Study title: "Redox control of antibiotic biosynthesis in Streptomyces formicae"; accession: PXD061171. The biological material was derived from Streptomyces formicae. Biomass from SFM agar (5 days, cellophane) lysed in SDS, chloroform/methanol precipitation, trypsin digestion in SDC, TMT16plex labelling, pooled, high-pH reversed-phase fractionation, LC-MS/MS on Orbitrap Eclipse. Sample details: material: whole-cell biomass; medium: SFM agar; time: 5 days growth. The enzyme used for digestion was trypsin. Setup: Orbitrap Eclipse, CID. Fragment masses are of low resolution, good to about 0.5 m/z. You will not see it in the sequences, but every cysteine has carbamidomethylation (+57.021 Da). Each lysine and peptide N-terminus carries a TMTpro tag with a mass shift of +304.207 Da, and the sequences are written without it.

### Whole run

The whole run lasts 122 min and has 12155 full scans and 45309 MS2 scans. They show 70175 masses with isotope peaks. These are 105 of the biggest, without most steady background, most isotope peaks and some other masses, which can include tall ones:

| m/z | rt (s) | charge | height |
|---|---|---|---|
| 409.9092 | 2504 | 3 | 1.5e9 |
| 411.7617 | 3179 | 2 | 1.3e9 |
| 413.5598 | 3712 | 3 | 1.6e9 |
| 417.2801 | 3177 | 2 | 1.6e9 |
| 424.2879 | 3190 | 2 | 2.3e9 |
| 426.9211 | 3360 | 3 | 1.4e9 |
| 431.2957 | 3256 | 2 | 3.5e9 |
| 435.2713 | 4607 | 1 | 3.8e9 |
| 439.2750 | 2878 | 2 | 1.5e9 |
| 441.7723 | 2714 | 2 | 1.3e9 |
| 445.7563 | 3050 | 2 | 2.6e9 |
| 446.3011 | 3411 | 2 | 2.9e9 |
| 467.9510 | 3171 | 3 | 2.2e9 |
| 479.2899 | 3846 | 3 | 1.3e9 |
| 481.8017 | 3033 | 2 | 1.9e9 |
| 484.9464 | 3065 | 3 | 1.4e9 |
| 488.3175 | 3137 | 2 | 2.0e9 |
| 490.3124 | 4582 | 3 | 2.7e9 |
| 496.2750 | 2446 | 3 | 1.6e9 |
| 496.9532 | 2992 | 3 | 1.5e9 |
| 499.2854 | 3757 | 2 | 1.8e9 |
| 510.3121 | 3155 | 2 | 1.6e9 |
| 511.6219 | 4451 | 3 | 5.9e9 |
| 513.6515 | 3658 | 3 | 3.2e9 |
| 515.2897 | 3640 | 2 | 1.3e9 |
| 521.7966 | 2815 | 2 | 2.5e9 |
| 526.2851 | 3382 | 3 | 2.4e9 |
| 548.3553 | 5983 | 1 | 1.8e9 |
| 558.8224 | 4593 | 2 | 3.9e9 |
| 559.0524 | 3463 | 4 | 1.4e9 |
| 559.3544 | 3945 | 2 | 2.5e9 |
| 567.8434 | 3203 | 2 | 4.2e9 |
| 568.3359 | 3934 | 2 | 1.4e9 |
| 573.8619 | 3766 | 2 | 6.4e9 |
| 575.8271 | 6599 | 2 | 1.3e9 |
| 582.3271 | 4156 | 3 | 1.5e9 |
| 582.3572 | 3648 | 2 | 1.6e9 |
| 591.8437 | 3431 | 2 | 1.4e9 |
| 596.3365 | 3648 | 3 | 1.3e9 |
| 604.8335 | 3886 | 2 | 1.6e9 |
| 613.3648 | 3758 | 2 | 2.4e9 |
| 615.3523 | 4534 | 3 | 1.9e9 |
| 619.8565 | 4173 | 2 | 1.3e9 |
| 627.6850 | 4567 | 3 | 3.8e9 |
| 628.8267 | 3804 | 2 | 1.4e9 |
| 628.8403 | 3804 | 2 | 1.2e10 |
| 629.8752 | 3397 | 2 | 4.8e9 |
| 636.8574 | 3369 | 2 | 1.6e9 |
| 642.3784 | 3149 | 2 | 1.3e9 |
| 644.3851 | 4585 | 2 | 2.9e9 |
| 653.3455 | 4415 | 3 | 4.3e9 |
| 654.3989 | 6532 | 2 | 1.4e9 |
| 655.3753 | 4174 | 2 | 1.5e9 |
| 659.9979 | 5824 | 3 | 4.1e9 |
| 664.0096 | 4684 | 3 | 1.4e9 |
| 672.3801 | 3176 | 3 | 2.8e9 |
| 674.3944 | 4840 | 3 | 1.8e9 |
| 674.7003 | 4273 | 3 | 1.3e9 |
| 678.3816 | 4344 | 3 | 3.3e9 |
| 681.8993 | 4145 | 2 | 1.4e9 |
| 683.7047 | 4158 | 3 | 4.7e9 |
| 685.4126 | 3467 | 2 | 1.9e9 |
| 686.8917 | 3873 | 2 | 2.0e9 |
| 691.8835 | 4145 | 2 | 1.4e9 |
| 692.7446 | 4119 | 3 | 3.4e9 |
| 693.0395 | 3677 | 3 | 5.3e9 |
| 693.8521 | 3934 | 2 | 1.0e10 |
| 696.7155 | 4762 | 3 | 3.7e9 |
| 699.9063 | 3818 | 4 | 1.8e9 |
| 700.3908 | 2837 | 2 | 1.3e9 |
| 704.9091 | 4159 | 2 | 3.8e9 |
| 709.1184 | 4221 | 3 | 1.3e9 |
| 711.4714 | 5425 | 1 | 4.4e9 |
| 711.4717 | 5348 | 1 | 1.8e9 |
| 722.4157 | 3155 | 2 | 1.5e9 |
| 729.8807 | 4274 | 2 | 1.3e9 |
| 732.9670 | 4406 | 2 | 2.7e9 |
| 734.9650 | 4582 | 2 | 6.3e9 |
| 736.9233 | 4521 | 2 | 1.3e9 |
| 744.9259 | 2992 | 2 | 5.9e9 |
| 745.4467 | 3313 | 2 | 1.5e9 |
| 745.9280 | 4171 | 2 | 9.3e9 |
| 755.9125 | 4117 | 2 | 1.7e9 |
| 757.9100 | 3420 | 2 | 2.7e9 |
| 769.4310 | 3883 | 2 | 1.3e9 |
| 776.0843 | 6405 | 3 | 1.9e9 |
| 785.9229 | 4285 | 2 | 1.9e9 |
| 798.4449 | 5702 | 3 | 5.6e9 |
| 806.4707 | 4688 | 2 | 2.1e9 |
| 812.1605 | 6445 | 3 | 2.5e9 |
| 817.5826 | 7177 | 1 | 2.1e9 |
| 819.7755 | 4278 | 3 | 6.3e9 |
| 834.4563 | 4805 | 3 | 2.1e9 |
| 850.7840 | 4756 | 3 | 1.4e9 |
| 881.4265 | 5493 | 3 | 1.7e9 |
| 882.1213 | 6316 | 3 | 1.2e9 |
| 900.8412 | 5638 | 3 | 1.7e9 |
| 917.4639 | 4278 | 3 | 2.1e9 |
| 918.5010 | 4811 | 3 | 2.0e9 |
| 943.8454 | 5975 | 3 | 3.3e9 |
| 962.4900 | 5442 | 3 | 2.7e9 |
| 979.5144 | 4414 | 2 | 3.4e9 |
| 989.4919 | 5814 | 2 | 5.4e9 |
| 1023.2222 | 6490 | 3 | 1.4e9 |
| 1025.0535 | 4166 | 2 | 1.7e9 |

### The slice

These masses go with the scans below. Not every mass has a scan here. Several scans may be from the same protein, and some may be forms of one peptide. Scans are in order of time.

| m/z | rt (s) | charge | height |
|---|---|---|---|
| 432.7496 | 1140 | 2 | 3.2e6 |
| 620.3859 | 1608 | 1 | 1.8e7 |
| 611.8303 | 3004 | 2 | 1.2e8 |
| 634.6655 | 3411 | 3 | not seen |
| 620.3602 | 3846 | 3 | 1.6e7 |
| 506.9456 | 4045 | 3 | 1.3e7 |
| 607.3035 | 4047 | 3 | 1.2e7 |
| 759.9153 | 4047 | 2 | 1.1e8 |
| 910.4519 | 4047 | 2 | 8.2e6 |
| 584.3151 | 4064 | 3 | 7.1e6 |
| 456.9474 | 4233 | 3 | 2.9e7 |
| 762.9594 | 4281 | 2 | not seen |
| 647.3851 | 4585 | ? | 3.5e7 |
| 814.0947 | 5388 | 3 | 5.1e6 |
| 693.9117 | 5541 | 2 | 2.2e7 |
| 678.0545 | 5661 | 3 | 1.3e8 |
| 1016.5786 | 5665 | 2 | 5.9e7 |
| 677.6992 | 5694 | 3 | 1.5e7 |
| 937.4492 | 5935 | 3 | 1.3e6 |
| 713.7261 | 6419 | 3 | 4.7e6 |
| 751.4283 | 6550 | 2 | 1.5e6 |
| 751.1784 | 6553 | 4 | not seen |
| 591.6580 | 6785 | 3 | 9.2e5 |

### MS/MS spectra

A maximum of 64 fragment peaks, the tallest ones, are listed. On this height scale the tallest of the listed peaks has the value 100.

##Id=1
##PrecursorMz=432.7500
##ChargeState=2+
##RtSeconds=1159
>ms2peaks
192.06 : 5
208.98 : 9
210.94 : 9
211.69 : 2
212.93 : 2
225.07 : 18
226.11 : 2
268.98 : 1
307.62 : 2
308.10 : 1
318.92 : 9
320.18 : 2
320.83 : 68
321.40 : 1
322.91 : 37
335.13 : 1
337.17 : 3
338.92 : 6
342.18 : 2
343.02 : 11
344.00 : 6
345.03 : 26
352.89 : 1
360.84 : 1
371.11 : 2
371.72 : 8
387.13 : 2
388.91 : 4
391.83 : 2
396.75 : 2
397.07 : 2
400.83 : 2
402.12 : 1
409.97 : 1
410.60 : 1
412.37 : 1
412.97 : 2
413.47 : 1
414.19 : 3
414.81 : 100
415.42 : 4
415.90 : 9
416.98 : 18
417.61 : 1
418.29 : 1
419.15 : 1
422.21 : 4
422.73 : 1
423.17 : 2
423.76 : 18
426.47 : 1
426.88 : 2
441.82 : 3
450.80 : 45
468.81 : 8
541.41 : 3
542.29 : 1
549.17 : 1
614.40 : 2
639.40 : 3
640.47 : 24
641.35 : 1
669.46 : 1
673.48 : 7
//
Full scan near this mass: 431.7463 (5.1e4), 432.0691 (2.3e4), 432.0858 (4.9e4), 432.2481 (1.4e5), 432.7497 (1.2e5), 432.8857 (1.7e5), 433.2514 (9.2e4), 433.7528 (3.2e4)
Top candidate: no reliable match

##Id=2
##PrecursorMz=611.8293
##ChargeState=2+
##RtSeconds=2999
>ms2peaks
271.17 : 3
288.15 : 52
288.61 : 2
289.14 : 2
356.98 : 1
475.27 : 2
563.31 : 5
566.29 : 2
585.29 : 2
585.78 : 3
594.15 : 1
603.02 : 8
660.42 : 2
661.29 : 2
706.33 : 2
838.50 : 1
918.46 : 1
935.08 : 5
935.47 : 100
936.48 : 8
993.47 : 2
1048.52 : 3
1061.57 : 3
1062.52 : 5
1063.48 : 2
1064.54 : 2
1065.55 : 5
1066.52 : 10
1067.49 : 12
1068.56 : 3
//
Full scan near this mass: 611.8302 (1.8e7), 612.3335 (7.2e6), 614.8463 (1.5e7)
Top candidate: GLCAGGDIR, probability 95%
Source protein: 3-hydroxyisobutyryl-CoA hydrolase (KY5_0408, A0A291Q1R3)
Ion assignments: 288.15 is y2; 475.27 is b2; 706.33 is b4; 935.47 is b7; 1048.52 is b8; 271.17 is y2-NH3; 603.02 is precursor-H2O 2+; 936.48 is b7 13C

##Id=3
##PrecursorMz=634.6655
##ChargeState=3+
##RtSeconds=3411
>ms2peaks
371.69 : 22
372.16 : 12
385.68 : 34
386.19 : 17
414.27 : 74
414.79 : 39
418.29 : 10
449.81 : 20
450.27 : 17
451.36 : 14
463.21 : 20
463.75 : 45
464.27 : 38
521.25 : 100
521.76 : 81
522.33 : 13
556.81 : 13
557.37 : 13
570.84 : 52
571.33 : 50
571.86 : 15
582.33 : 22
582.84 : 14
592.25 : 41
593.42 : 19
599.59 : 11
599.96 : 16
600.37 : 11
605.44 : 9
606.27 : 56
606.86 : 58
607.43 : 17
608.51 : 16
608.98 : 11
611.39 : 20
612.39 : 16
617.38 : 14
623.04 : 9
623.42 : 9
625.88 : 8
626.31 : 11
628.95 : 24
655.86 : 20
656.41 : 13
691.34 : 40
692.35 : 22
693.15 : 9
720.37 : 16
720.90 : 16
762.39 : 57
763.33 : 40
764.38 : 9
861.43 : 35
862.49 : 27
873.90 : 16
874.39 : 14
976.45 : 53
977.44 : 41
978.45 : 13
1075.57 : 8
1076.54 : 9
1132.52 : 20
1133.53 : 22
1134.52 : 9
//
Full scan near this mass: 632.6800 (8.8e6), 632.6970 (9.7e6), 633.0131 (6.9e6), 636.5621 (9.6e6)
Top candidate: LTGGHGVDVAVECAGR, probability 99%
Source protein: Putative alcohol dehydrogenase (Zinc-binding) (KY5_1574c, A0A291Q4R9)
Ion assignments: 463.21 is y4; 592.25 is y5; 691.34 is y6; 762.39 is y7; 861.43 is y8; 976.45 is y9; 1075.57 is y10; 1132.52 is y11; 418.29 is b1; 385.68 is b5 2+; 414.27 is b6 2+; 463.75 is b7 2+; 521.25 is b8 2+; 570.84 is b9 2+; 606.27 is b10 2+; 655.86 is b11 2+; 720.37 is b12 2+; 605.44 is a4; 628.95 is precursor-H2O 3+; 593.42 is y5 13C; 977.44 is y9 13C

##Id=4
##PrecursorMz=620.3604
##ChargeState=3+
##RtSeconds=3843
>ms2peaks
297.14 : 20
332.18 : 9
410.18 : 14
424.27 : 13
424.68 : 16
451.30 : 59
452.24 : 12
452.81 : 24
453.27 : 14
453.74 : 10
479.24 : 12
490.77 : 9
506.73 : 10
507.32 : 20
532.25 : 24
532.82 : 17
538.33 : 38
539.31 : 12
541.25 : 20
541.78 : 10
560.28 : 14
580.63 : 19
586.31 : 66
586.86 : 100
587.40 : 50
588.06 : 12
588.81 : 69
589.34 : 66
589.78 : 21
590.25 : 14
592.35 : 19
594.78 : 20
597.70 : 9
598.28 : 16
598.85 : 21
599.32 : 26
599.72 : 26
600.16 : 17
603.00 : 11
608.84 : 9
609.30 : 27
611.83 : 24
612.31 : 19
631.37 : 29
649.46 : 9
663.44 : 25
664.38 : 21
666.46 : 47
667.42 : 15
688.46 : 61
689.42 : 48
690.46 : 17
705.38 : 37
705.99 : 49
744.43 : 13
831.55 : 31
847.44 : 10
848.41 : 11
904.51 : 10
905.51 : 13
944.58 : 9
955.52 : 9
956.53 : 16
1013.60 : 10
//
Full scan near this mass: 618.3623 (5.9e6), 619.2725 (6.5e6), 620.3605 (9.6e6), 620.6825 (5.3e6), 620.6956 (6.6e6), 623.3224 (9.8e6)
Top candidate: HFVPGIGPSPDK, probability 98%
Source protein: Catalase (KY5_5332, A0A291QEX1)
Ion assignments: 451.30 is y1; 663.44 is y3; 847.44 is y5; 904.51 is y6; 452.81 is y6 2+; 586.31 is y9 2+; 589.34 is b2; 688.46 is b3; 955.52 is b6; 506.73 is b7 2+; 598.85 is b9 2+; 452.24 is y1 13C

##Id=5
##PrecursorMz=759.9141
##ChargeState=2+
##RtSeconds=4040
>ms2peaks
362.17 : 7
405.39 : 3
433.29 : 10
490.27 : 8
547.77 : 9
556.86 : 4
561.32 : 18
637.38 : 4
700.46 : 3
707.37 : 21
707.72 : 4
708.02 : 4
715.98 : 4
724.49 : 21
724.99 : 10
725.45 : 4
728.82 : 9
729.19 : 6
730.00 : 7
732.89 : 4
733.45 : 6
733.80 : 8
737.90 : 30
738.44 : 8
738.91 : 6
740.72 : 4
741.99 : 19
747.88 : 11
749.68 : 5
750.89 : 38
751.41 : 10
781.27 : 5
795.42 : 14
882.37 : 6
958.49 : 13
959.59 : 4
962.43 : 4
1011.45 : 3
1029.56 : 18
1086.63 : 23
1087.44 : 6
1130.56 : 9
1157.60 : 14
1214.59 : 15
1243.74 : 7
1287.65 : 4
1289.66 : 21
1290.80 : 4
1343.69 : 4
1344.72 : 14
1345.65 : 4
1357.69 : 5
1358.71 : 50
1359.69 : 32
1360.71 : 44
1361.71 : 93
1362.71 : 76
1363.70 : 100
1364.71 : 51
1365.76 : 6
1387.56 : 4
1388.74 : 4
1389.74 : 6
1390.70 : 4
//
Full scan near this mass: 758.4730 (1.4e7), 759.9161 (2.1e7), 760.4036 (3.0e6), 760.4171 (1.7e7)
Top candidate: GAGAYGTFTLTR, probability 99%
Source protein: Catalase (KY5_5332, A0A291QEX1)
Ion assignments: 637.38 is y5; 738.44 is y6; 795.42 is y7; 958.49 is y8; 1086.63 is y10; 1157.60 is y11; 362.17 is b1; 433.29 is b2; 561.32 is b4; 724.49 is b5; 882.37 is b7; 1130.56 is b9; 1243.74 is b10; 1344.72 is b11; 707.37 is b5-NH3; 405.39 is a2; 1029.56 is y9 or b8; 750.89 is precursor-H2O 2+; 959.59 is y8 13C; 1087.44 is y10 13C; 1345.65 is b11 13C

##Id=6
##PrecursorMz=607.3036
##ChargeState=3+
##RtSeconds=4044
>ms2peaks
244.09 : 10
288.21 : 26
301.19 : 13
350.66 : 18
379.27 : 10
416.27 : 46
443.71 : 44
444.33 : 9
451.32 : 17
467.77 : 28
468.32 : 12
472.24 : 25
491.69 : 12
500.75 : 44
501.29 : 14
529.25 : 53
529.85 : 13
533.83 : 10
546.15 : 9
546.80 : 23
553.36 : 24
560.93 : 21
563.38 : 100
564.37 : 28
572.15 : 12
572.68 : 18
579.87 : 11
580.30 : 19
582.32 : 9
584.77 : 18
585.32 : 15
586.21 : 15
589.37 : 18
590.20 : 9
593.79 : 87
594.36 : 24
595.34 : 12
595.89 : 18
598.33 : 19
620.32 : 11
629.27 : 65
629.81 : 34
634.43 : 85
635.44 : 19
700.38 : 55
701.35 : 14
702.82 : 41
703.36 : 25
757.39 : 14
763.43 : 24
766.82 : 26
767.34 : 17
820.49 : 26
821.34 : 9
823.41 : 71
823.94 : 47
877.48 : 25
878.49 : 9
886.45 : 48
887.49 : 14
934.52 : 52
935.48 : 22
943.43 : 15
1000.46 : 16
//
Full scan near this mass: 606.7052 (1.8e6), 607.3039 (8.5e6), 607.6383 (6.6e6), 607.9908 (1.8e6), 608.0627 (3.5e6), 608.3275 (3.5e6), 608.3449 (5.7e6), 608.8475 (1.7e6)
Top candidate: TFM(+15.99)GEGGGEAFQIR, probability 80%; alternatively TFM(+15.99)GEGGGEAFQLR, probability 15%
The I/L forms fit the peaks equally well.
Source protein: DUF124 domain-containing protein (KY5_5525c, A0A291QGG3)
Ion assignments, taking the likeliest candidate: 288.21 is y2; 416.27 is y3; 563.38 is y4; 634.43 is y5; 763.43 is y6; 820.49 is y7; 877.48 is y8; 934.52 is y9; 467.77 is y9 2+; 560.93 is y11 2+; 553.36 is b2; 700.38 is b3; 757.39 is b4; 886.45 is b5; 943.43 is b6; 1000.46 is b7; 500.75 is b7 2+; 529.25 is b8 2+; 593.79 is b9 2+; 629.27 is b10 2+; 702.82 is b11 2+; 766.82 is b12 2+; 823.41 is b13 2+; 620.32 is b10-H2O 2+; 564.37 is y4 13C; 635.44 is y5 13C; 701.35 is b3 13C; 821.34 is y7 13C; 878.49 is y8 13C; 887.49 is b5 13C; 935.48 is y9 13C

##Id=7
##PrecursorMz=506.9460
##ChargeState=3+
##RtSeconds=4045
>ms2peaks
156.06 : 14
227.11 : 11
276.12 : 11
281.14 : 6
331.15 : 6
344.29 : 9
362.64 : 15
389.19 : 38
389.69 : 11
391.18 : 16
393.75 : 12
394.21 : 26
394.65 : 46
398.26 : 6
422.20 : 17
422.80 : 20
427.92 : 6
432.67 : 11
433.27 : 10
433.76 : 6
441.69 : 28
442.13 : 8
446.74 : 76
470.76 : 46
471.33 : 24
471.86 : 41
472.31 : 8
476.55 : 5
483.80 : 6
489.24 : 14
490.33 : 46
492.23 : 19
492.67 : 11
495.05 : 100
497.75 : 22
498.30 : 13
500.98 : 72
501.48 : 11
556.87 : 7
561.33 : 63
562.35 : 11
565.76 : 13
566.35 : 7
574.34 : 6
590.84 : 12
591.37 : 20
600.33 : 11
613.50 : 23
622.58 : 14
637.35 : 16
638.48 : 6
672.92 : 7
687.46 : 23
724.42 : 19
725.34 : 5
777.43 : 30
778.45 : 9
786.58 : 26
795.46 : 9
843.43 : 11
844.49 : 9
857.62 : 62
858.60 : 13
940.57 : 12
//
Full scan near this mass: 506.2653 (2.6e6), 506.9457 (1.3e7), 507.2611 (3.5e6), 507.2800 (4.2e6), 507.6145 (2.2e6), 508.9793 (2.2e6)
The same neutral mass as scan 5, at another charge and at about the same time. The peaks in common include that scan's b2, b4, b5, y5 and y7.
Top candidate: GAGAYGTFTLTR, probability 99%
Source protein: Catalase (KY5_5332, A0A291QEX1)
Ion assignments: 276.12 is y2; 389.19 is y3; 637.35 is y5; 795.46 is y7; 398.26 is y7 2+; 433.27 is b2; 561.33 is b4; 281.14 is b4 2+; 724.42 is b5; 391.18 is b6 2+; 441.69 is b7 2+; 565.76 is b9 2+; 622.58 is b10 2+; 672.92 is b11 2+; 777.43 is y7-H2O; 470.76 is y8-H2O 2+; 556.87 is b9-H2O 2+; 613.50 is b10-H2O 2+; 490.33 is y4 or b3; 500.98 is precursor-H2O 3+; 562.35 is b4 13C; 638.48 is y5 13C; 725.34 is b5 13C; 778.45 is y7-H2O 13C

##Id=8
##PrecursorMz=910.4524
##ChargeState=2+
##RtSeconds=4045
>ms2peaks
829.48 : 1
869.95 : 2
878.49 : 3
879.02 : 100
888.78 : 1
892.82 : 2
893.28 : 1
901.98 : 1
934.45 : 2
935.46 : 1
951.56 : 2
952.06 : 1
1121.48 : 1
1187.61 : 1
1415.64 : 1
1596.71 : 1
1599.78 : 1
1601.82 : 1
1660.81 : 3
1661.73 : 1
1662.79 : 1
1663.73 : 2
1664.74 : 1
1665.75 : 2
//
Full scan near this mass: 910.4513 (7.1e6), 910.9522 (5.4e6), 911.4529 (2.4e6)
Top candidate: TFM(+15.99)GEGGGEAFQIR, probability 50%; alternatively TFM(+15.99)GEGGGEAFQLR, probability 10%; alternatively anything else, probability 40%
The I/L forms fit the peaks equally well.
Source protein: DUF124 domain-containing protein (KY5_5525c, A0A291QGG3), if the peptide is right
Ion assignments, taking the likeliest candidate: -

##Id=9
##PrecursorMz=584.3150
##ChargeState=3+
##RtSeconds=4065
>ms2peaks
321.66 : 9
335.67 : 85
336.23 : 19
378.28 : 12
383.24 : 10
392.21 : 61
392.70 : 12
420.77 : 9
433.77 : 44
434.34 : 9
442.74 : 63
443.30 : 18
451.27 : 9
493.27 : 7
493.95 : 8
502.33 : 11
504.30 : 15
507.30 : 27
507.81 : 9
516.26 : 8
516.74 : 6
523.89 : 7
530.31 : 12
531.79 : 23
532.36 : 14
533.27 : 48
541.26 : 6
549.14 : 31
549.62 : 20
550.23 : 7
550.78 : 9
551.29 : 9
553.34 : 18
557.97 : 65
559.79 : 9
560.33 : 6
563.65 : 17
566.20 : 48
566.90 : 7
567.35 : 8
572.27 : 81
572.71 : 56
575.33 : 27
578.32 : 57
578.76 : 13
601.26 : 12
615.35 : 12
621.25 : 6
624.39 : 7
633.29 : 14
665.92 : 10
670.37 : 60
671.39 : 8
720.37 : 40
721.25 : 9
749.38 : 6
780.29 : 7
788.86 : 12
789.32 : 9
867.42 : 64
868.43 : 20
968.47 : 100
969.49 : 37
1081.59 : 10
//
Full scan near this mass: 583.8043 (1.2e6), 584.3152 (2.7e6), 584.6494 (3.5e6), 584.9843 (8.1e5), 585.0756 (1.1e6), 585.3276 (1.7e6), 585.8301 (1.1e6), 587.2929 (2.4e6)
Top candidate: IDHLTFSETVER, probability 99%
Source protein: DNA primase (dnaG, A0A291Q7T4)
Ion assignments: 504.30 is y4; 633.29 is y5; 720.37 is y6; 867.42 is y7; 434.34 is y7 2+; 968.47 is y8; 1081.59 is y9; 541.26 is y9 2+; 533.27 is b2; 670.37 is b3; 335.67 is b3 2+; 392.21 is b4 2+; 442.74 is b5 2+; 559.79 is b7 2+; 624.39 is b8 2+; 788.86 is b11 2+; 507.30 is b6-H2O 2+; 665.92 is b9-H2O 2+; 615.35 is y5-H2O or b8-H2O 2+; 578.32 is precursor-H2O 3+; 671.39 is b3 13C; 721.25 is y6 13C; 868.43 is y7 13C; 969.49 is y8 13C

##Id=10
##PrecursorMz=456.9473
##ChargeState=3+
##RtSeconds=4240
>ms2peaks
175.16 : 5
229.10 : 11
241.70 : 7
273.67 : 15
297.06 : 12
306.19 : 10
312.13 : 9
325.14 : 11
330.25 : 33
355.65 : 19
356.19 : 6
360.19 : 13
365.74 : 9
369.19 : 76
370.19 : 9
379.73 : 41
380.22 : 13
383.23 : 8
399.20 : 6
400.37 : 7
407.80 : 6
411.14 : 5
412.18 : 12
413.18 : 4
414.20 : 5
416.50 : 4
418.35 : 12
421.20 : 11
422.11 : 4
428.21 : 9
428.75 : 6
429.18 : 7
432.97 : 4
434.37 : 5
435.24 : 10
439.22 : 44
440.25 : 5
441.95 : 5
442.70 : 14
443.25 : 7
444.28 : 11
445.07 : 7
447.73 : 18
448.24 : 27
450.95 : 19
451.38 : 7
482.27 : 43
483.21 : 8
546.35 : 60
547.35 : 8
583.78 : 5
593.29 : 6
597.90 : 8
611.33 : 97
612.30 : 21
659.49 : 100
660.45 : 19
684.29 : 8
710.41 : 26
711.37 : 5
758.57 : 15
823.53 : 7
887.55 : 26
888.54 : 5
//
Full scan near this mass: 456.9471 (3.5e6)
Top candidate: LQLVELGHR, probability 99%
Source protein: Uncharacterized protein (KY5_6025c, A0A291QHX2)
Ion assignments: 175.16 is y1; 312.13 is y2; 369.19 is y3; 482.27 is y4; 241.70 is y4 2+; 611.33 is y5; 306.19 is y5 2+; 710.41 is y6; 355.65 is y6 2+; 823.53 is y7; 412.18 is y7 2+; 418.35 is b1; 546.35 is b2; 659.49 is b3; 330.25 is b3 2+; 758.57 is b4; 379.73 is b4 2+; 887.55 is b5; 444.28 is b5 2+; 597.90 is b8 2+; 593.29 is y5-H2O; 435.24 is b5-H2O 2+; 450.95 is precursor-H2O 3+; 370.19 is y3 13C; 483.21 is y4 13C; 547.35 is b2 13C; 612.30 is y5 13C; 660.45 is b3 13C; 711.37 is y6 13C; 888.54 is b5 13C

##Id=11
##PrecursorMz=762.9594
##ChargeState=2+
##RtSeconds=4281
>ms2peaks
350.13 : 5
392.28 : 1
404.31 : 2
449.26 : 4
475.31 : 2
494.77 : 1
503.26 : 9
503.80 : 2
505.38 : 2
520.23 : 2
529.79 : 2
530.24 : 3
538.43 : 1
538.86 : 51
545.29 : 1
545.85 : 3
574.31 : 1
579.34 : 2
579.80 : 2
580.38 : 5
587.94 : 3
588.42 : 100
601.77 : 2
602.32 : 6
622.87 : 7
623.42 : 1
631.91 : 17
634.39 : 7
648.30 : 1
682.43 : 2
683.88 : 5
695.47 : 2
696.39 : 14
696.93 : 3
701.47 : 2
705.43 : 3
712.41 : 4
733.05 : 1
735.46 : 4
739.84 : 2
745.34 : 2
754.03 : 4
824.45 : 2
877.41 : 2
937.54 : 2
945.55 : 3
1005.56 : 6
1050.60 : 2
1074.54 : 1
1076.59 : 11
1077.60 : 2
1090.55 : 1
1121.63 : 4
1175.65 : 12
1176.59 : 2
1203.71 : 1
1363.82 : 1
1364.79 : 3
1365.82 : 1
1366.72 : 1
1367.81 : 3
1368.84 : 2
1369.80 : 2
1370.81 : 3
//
Top candidate: VALIEDEK, probability 99%
Source protein: Serine-protein kinase RsbW (KY5_4361, A0A291QCE6)
Ion assignments: 580.38 is y2; 937.54 is y5; 1121.63 is y7; 404.31 is b1; 588.42 is b3; 701.47 is b4; 945.55 is b6; 754.03 is precursor-H2O 2+

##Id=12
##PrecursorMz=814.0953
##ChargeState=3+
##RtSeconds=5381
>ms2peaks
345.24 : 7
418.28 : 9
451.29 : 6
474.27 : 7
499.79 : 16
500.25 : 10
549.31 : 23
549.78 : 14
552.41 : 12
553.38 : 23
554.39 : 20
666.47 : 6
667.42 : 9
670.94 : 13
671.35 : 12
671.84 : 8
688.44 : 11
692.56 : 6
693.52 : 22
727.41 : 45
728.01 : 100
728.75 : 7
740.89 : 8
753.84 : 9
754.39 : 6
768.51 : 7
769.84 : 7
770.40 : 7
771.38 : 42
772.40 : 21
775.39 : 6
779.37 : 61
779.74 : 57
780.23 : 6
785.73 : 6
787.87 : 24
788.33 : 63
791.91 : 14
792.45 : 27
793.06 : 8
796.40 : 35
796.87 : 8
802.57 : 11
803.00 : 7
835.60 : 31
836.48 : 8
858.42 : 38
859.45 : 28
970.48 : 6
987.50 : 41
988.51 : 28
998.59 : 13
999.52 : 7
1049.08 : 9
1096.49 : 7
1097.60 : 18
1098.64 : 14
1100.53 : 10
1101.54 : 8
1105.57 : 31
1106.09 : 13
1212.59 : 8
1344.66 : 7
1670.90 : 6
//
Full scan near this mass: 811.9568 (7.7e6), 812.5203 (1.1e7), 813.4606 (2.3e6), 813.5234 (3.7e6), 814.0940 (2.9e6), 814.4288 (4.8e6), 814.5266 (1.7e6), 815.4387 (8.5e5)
Top candidate: IAAQFYVDQLESPEAEIGR, probability 99%
Source protein: DNA primase (dnaG, A0A291Q7T4)
Ion assignments: 345.24 is y3; 474.27 is y4; 771.38 is y7; 858.42 is y8; 987.50 is y9; 1100.53 is y10; 418.28 is b1; 688.44 is b4; 998.59 is b6; 499.79 is b6 2+; 1097.60 is b7; 549.31 is b7 2+; 1212.59 is b8; 670.94 is b9 2+; 727.41 is b10 2+; 791.91 is b11 2+; 835.60 is b12 2+; 1105.57 is b17 2+; 754.39 is y7-NH3; 772.40 is y7 13C; 988.51 is y9 13C; 999.52 is b6 13C; 1098.64 is b7 13C; 1101.54 is y10 13C

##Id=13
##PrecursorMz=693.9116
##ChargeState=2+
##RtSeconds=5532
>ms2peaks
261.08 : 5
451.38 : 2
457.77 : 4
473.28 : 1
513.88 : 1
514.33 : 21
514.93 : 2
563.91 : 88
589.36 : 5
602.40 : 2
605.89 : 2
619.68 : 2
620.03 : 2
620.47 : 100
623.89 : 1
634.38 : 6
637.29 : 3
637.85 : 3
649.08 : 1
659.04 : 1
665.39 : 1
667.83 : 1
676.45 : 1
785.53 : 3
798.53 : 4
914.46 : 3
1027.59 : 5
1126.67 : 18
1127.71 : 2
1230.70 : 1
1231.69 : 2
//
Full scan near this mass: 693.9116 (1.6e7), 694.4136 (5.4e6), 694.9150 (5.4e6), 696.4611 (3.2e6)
Top candidate: GNIPVELVIE, probability 90%
Source protein: Organic hydroperoxide resistance protein (KY5_6067c, A0A291QI15)
Ion assignments: 261.08 is y2; 473.28 is y4; 798.53 is y7; 589.36 is b3; 785.53 is b5; 914.46 is b6; 1027.59 is b7; 514.33 is b7 2+; 1126.67 is b8; 1127.71 is b8 13C

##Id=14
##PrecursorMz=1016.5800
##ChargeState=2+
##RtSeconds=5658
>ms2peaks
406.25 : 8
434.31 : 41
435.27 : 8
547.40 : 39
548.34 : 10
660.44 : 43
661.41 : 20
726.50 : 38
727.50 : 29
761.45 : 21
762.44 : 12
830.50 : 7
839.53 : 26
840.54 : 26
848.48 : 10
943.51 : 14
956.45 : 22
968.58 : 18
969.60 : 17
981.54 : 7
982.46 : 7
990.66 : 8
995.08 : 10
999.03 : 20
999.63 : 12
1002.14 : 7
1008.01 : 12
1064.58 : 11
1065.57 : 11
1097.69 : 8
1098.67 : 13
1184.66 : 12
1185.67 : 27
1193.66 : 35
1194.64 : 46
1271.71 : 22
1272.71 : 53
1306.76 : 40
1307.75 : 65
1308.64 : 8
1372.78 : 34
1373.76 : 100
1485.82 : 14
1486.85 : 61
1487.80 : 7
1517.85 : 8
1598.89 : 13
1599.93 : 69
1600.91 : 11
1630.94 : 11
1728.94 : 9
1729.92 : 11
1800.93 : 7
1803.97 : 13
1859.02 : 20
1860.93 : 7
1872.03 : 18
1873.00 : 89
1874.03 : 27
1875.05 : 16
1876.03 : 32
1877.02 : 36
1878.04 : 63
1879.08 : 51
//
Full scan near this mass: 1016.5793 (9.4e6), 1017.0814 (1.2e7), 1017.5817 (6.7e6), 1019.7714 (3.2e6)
Top candidate: ELLTSSEELPLLVER, probability 99%
Source protein: Alpha-1,4-glucan:maltose-1-phosphate maltosyltransferase (glgE, A0A291QGE6)
Ion assignments: 726.50 is y6; 839.53 is y7; 968.58 is y8; 1097.69 is y9; 1184.66 is y10; 1271.71 is y11; 1372.78 is y12; 1485.82 is y13; 1598.89 is y14; 434.31 is b1; 547.40 is b2; 660.44 is b3; 761.45 is b4; 848.48 is b5; 1064.58 is b7; 1193.66 is b8; 1306.76 is b9; 1728.94 is b13; 830.50 is b5-H2O; 406.25 is a1; 435.27 is b1 13C; 548.34 is b2 13C; 661.41 is b3 13C; 762.44 is b4 13C; 1729.92 is b13 13C

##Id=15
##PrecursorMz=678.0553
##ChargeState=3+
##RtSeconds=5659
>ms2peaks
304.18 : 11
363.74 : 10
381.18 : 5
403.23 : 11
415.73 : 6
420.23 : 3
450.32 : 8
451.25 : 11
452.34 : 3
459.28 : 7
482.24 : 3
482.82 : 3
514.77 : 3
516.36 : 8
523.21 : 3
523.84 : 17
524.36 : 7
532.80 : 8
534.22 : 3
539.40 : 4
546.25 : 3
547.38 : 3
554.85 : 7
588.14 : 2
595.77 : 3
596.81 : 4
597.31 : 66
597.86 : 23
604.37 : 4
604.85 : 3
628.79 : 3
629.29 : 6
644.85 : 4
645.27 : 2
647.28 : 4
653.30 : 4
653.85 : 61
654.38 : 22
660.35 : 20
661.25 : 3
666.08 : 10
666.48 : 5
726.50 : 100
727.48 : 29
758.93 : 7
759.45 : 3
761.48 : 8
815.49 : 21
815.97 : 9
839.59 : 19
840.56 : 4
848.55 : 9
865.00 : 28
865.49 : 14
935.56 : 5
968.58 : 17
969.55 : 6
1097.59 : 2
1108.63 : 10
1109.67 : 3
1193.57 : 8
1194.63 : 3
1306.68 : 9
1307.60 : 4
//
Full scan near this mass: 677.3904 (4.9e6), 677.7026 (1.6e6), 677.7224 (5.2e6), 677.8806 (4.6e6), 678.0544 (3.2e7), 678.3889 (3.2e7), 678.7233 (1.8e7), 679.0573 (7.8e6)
Same neutral mass as scan 14, in a different charge state and at about the same time. Shared peaks include that scan's b4, b5, b8, b9, y6, y7, y8 and y9.
Top candidate: ELLTSSEELPLLVER, probability 99%
Source protein: Alpha-1,4-glucan:maltose-1-phosphate maltosyltransferase (glgE, A0A291QGE6)
Ion assignments: 304.18 is y2; 403.23 is y3; 516.36 is y4; 629.29 is y5; 726.50 is y6; 363.74 is y6 2+; 839.59 is y7; 420.23 is y7 2+; 968.58 is y8; 1097.59 is y9; 660.35 is b3; 761.48 is b4; 848.55 is b5; 935.56 is b6; 532.80 is b7 2+; 1193.57 is b8; 597.31 is b8 2+; 1306.68 is b9; 653.85 is b9 2+; 758.93 is b11 2+; 815.49 is b12 2+; 865.00 is b13 2+; 523.84 is b7-H2O 2+; 644.85 is b9-H2O 2+; 661.25 is b3 13C; 727.48 is y6 13C; 840.56 is y7 13C; 969.55 is y8 13C; 1194.63 is b8 13C; 1307.60 is b9 13C

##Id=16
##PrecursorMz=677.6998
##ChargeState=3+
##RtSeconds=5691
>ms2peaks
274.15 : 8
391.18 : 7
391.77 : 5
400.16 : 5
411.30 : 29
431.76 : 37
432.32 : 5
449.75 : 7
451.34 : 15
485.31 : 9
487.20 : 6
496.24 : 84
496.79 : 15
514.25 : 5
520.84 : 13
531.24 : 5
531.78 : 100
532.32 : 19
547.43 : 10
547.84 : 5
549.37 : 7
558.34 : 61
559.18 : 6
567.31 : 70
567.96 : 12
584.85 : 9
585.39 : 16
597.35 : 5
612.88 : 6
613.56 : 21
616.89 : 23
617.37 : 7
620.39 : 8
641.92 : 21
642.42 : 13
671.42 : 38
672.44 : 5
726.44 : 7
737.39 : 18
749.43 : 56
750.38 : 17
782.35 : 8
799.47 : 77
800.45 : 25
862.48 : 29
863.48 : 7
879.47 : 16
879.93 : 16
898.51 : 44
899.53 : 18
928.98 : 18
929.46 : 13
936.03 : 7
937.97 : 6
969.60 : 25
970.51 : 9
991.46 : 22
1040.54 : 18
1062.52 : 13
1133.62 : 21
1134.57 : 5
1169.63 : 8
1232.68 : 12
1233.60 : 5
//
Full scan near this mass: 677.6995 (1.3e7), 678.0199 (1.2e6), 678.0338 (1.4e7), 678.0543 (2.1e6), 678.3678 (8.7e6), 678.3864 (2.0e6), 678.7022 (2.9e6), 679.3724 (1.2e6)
Top candidate: AEDELEAAVQIFHVR, probability 99%
Source protein: UvrABC system protein C (uvrC, A0A291Q632)
Ion assignments: 274.15 is y2; 411.30 is y3; 558.34 is y4; 671.42 is y5; 799.47 is y6; 400.16 is y6 2+; 898.51 is y7; 449.75 is y7 2+; 969.60 is y8; 485.31 is y8 2+; 1040.54 is y9; 520.84 is y9 2+; 1169.63 is y10; 585.39 is y10 2+; 641.92 is y11 2+; 620.39 is b3; 749.43 is b4; 862.48 is b5; 431.76 is b5 2+; 991.46 is b6; 496.24 is b6 2+; 1062.52 is b7; 531.78 is b7 2+; 1133.62 is b8; 567.31 is b8 2+; 1232.68 is b9; 616.89 is b9 2+; 737.39 is b11 2+; 879.93 is b13 2+; 928.98 is b14 2+; 559.18 is y4 13C; 672.44 is y5 13C; 750.38 is b4 13C; 800.45 is y6 13C; 863.48 is b5 13C; 899.53 is y7 13C; 970.51 is y8 13C; 1134.57 is b8 13C; 1233.60 is b9 13C

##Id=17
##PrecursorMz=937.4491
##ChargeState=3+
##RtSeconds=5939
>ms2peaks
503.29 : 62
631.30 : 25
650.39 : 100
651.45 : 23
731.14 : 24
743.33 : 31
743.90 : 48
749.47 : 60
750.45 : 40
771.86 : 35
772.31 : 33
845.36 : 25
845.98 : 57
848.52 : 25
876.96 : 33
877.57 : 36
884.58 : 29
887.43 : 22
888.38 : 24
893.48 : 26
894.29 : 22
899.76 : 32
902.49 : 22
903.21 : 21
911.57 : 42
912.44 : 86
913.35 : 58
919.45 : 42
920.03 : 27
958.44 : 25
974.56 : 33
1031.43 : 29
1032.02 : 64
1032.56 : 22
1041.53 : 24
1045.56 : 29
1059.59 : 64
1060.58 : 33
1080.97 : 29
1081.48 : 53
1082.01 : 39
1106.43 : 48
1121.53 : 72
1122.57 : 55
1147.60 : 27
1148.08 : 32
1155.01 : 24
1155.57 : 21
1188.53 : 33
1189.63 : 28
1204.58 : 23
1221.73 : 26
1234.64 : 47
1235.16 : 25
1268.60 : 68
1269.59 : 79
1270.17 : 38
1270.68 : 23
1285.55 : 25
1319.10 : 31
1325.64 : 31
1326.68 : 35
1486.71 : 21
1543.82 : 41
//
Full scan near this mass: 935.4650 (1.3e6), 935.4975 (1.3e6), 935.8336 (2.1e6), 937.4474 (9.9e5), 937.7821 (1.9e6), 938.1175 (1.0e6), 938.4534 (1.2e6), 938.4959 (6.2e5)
Top candidate: unidentified

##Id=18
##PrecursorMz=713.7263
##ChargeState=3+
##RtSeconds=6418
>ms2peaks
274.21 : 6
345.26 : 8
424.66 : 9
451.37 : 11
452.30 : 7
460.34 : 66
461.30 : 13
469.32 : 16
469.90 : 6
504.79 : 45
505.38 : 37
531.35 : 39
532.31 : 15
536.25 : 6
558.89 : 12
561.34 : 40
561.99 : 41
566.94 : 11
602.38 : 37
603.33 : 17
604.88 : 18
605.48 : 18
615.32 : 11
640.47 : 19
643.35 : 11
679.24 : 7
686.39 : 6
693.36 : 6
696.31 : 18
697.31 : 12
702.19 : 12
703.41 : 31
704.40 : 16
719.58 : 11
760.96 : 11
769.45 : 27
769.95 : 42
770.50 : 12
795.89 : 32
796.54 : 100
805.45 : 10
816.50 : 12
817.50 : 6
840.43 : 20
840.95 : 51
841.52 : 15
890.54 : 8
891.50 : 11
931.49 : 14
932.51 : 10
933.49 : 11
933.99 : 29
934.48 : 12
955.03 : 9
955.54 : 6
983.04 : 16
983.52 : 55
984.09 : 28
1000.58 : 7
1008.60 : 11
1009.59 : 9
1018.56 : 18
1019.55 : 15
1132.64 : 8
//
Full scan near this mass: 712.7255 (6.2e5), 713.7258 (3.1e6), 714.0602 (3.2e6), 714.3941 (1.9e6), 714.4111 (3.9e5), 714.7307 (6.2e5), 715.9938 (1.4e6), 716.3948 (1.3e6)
Top candidate: LAEFTAALSDLTAADAVR, probability 99%
Source protein: 3-hydroxyisobutyryl-CoA hydrolase (KY5_0408, A0A291Q1R3)
Ion assignments: 274.21 is y2; 345.26 is y3; 460.34 is y4; 531.35 is y5; 602.38 is y6; 703.41 is y7; 816.50 is y8; 931.49 is y9; 1018.56 is y10; 1008.60 is b7; 504.79 is b7 2+; 604.88 is b9 2+; 769.45 is b12 2+; 840.95 is b14 2+; 933.49 is b16 2+; 983.52 is b17 2+; 686.39 is y7-NH3; 1000.58 is y10-H2O; 795.89 is b13-H2O 2+; 461.30 is y4 13C; 532.31 is y5 13C; 603.33 is y6 13C; 704.40 is y7 13C; 817.50 is y8 13C; 932.51 is y9 13C; 1019.55 is y10 13C

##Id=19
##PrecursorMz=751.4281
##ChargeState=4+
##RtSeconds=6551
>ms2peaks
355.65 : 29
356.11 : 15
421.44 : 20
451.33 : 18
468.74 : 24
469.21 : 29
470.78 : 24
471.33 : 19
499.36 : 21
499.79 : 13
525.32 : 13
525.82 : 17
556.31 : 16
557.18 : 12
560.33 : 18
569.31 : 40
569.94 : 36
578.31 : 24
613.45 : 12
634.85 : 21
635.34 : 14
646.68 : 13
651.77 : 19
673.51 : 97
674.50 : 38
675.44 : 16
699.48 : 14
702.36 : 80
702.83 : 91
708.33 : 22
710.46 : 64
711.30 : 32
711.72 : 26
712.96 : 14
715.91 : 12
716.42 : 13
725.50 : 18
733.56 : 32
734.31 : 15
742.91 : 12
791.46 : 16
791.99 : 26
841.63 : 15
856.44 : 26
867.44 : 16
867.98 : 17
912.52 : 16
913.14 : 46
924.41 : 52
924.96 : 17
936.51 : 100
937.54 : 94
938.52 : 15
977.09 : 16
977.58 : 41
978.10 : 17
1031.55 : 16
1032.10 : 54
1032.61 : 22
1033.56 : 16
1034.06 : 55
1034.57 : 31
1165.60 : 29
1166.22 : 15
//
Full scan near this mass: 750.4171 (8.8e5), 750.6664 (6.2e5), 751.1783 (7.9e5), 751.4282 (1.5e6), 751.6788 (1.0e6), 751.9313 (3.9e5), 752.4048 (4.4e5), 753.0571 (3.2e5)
Top candidate: AAILPAVGSALEIAEIELPEPGPGQVR as its M+1 isotope, probability 90%
Source protein: Putative alcohol dehydrogenase (Zinc-binding) (KY5_1574c, A0A291Q4R9)
Ion assignments: 556.31 is y5; 613.45 is y6; 710.46 is y7; 936.51 is y9; 867.44 is y16 2+; 924.41 is y17 2+; 1165.60 is y23 2+; 560.33 is b3; 673.51 is b4; 841.63 is b6; 791.46 is b14 2+; 856.44 is b15 2+; 977.09 is b17 2+; 1034.06 is b18 2+; 1032.61 is y10-NH3; 1031.55 is y20 2+ or y10-H2O; 674.50 is b4 13C; 711.30 is y7 13C; 1033.56 is y10-NH3 13C

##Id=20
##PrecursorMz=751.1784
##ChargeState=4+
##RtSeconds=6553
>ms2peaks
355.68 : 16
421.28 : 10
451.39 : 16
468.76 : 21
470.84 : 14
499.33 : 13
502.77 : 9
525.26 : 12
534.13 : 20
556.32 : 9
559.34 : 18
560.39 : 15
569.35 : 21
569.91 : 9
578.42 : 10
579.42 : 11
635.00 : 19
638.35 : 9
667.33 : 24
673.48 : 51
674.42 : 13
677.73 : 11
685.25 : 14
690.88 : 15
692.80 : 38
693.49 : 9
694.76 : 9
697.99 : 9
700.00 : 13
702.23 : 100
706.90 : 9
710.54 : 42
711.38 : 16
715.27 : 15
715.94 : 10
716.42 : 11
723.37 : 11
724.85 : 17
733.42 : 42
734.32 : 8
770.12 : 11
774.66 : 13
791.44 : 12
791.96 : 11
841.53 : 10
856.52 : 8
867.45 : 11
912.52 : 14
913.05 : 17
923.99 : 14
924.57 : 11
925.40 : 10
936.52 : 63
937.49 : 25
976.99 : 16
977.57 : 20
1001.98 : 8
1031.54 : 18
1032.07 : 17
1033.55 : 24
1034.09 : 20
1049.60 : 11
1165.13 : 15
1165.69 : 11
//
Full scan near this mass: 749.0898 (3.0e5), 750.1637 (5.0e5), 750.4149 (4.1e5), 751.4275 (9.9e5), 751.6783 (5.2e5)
Top candidate: AAILPAVGSALEIAEIELPEPGPGQVR, probability 90%
Source protein: Putative alcohol dehydrogenase (Zinc-binding) (KY5_1574c, A0A291Q4R9)
Ion assignments: 556.32 is y5; 710.54 is y7; 936.52 is y9; 1049.60 is y10; 867.45 is y16 2+; 923.99 is y17 2+; 1165.13 is y23 2+; 673.48 is b4; 841.53 is b6; 791.44 is b14 2+; 1033.55 is b18 2+; 1031.54 is y20 2+ or y10-H2O; 674.42 is b4 13C; 711.38 is y7 13C; 937.49 is y9 13C

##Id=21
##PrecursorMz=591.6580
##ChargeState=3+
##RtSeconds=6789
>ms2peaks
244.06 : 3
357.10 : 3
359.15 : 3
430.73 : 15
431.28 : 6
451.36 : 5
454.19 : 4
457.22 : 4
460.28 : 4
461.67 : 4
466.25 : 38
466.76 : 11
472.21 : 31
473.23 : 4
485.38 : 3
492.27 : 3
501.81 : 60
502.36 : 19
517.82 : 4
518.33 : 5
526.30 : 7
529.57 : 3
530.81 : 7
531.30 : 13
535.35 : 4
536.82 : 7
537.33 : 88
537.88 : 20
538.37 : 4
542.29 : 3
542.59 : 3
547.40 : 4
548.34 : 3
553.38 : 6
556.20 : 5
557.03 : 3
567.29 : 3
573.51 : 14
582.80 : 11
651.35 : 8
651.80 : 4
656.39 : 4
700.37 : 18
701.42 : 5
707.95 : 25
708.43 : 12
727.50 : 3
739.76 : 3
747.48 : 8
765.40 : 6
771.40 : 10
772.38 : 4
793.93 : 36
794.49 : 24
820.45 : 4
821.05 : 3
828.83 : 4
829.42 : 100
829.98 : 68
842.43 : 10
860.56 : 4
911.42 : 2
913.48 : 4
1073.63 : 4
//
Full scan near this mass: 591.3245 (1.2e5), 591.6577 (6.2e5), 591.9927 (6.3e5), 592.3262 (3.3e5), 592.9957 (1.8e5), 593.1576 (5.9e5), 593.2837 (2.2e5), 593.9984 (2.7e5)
Top candidate: ALEEIAAALDLDGAP, probability 90%
Source protein: UvrABC system protein C (uvrC, A0A291Q632)
Ion assignments: 244.06 is y3; 359.15 is y4; 472.21 is y5; 700.37 is y7; 771.40 is y8; 842.43 is y9; 913.48 is y10; 747.48 is b4; 860.56 is b5; 430.73 is b5 2+; 466.25 is b6 2+; 501.81 is b7 2+; 1073.63 is b8; 537.33 is b8 2+; 651.35 is b10 2+; 707.95 is b11 2+; 765.40 is b12 2+; 793.93 is b13 2+; 829.42 is b14 2+; 473.23 is y5 13C; 701.42 is y7 13C; 772.38 is y8 13C

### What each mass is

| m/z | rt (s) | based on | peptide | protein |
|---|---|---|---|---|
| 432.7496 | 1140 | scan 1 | unknown | - |
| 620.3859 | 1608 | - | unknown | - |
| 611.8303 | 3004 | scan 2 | GLCAGGDIR | 3-hydroxyisobutyryl-CoA hydrolase (A0A291Q1R3) |
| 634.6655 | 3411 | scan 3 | LTGGHGVDVAVECAGR | Putative alcohol dehydrogenase (Zinc-binding) (A0A291Q4R9) |
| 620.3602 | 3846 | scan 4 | HFVPGIGPSPDK | Catalase (A0A291QEX1) |
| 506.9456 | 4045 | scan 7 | GAGAYGTFTLTR | Catalase (A0A291QEX1) |
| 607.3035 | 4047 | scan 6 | TFM(+15.99)GEGGGEAFQIR (I or L uncertain) | DUF124 domain-containing protein (A0A291QGG3) |
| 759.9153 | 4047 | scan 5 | GAGAYGTFTLTR | Catalase (A0A291QEX1) |
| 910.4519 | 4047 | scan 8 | TFM(+15.99)GEGGGEAFQIR (uncertain) | DUF124 domain-containing protein (A0A291QGG3), if the peptide is right |
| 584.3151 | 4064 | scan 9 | IDHLTFSETVER | dnaG |
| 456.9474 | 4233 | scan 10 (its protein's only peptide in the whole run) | LQLVELGHR | Uncharacterized protein (A0A291QHX2) (rests on one peptide) |
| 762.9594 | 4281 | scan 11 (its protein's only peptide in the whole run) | VALIEDEK | Serine-protein kinase RsbW (A0A291QCE6) (rests on one peptide) |
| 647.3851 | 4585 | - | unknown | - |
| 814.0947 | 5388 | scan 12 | IAAQFYVDQLESPEAEIGR | dnaG |
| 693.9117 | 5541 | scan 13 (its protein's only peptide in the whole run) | GNIPVELVIE | Organic hydroperoxide resistance protein (A0A291QI15) (rests on one peptide) |
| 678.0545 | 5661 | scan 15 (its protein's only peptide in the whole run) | ELLTSSEELPLLVER | glgE (rests on one peptide) |
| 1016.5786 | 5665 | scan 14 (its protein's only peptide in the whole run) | ELLTSSEELPLLVER | glgE (rests on one peptide) |
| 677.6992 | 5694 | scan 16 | AEDELEAAVQIFHVR | uvrC |
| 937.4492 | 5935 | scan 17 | unknown | - |
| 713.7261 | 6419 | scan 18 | LAEFTAALSDLTAADAVR | 3-hydroxyisobutyryl-CoA hydrolase (A0A291Q1R3) |
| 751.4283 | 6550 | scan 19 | AAILPAVGSALEIAEIELPEPGPGQVR as its M+1 isotope | Putative alcohol dehydrogenase (Zinc-binding) (A0A291Q4R9) |
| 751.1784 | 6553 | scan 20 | AAILPAVGSALEIAEIELPEPGPGQVR | Putative alcohol dehydrogenase (Zinc-binding) (A0A291Q4R9) |
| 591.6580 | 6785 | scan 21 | ALEEIAAALDLDGAP | uvrC |

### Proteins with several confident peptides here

- Scans 2 and 18: 2 peptides of 3-hydroxyisobutyryl-CoA hydrolase (KY5_0408, A0A291Q1R3). These scans cover residues 72-80 and 202-219 of its 355 residues.
- Scans 3, 19 and 20: 2 peptides of Putative alcohol dehydrogenase (Zinc-binding) (KY5_1574c, A0A291Q4R9). These scans cover residues 4-30 and 241-256 of its 359 residues.
- Scans 4, 5 and 7: 2 peptides of Catalase (KY5_5332, A0A291QEX1). These scans cover residues 63-74 and 323-334 of its 489 residues.
- Scans 9 and 12: 2 peptides of DNA primase (dnaG, A0A291Q7T4). These scans cover residues 78-89 and 123-141 of its 632 residues.
- Scans 16 and 21: 2 peptides of UvrABC system protein C (uvrC, A0A291Q632). These scans cover residues 263-277 and 387-401 of its 678 residues.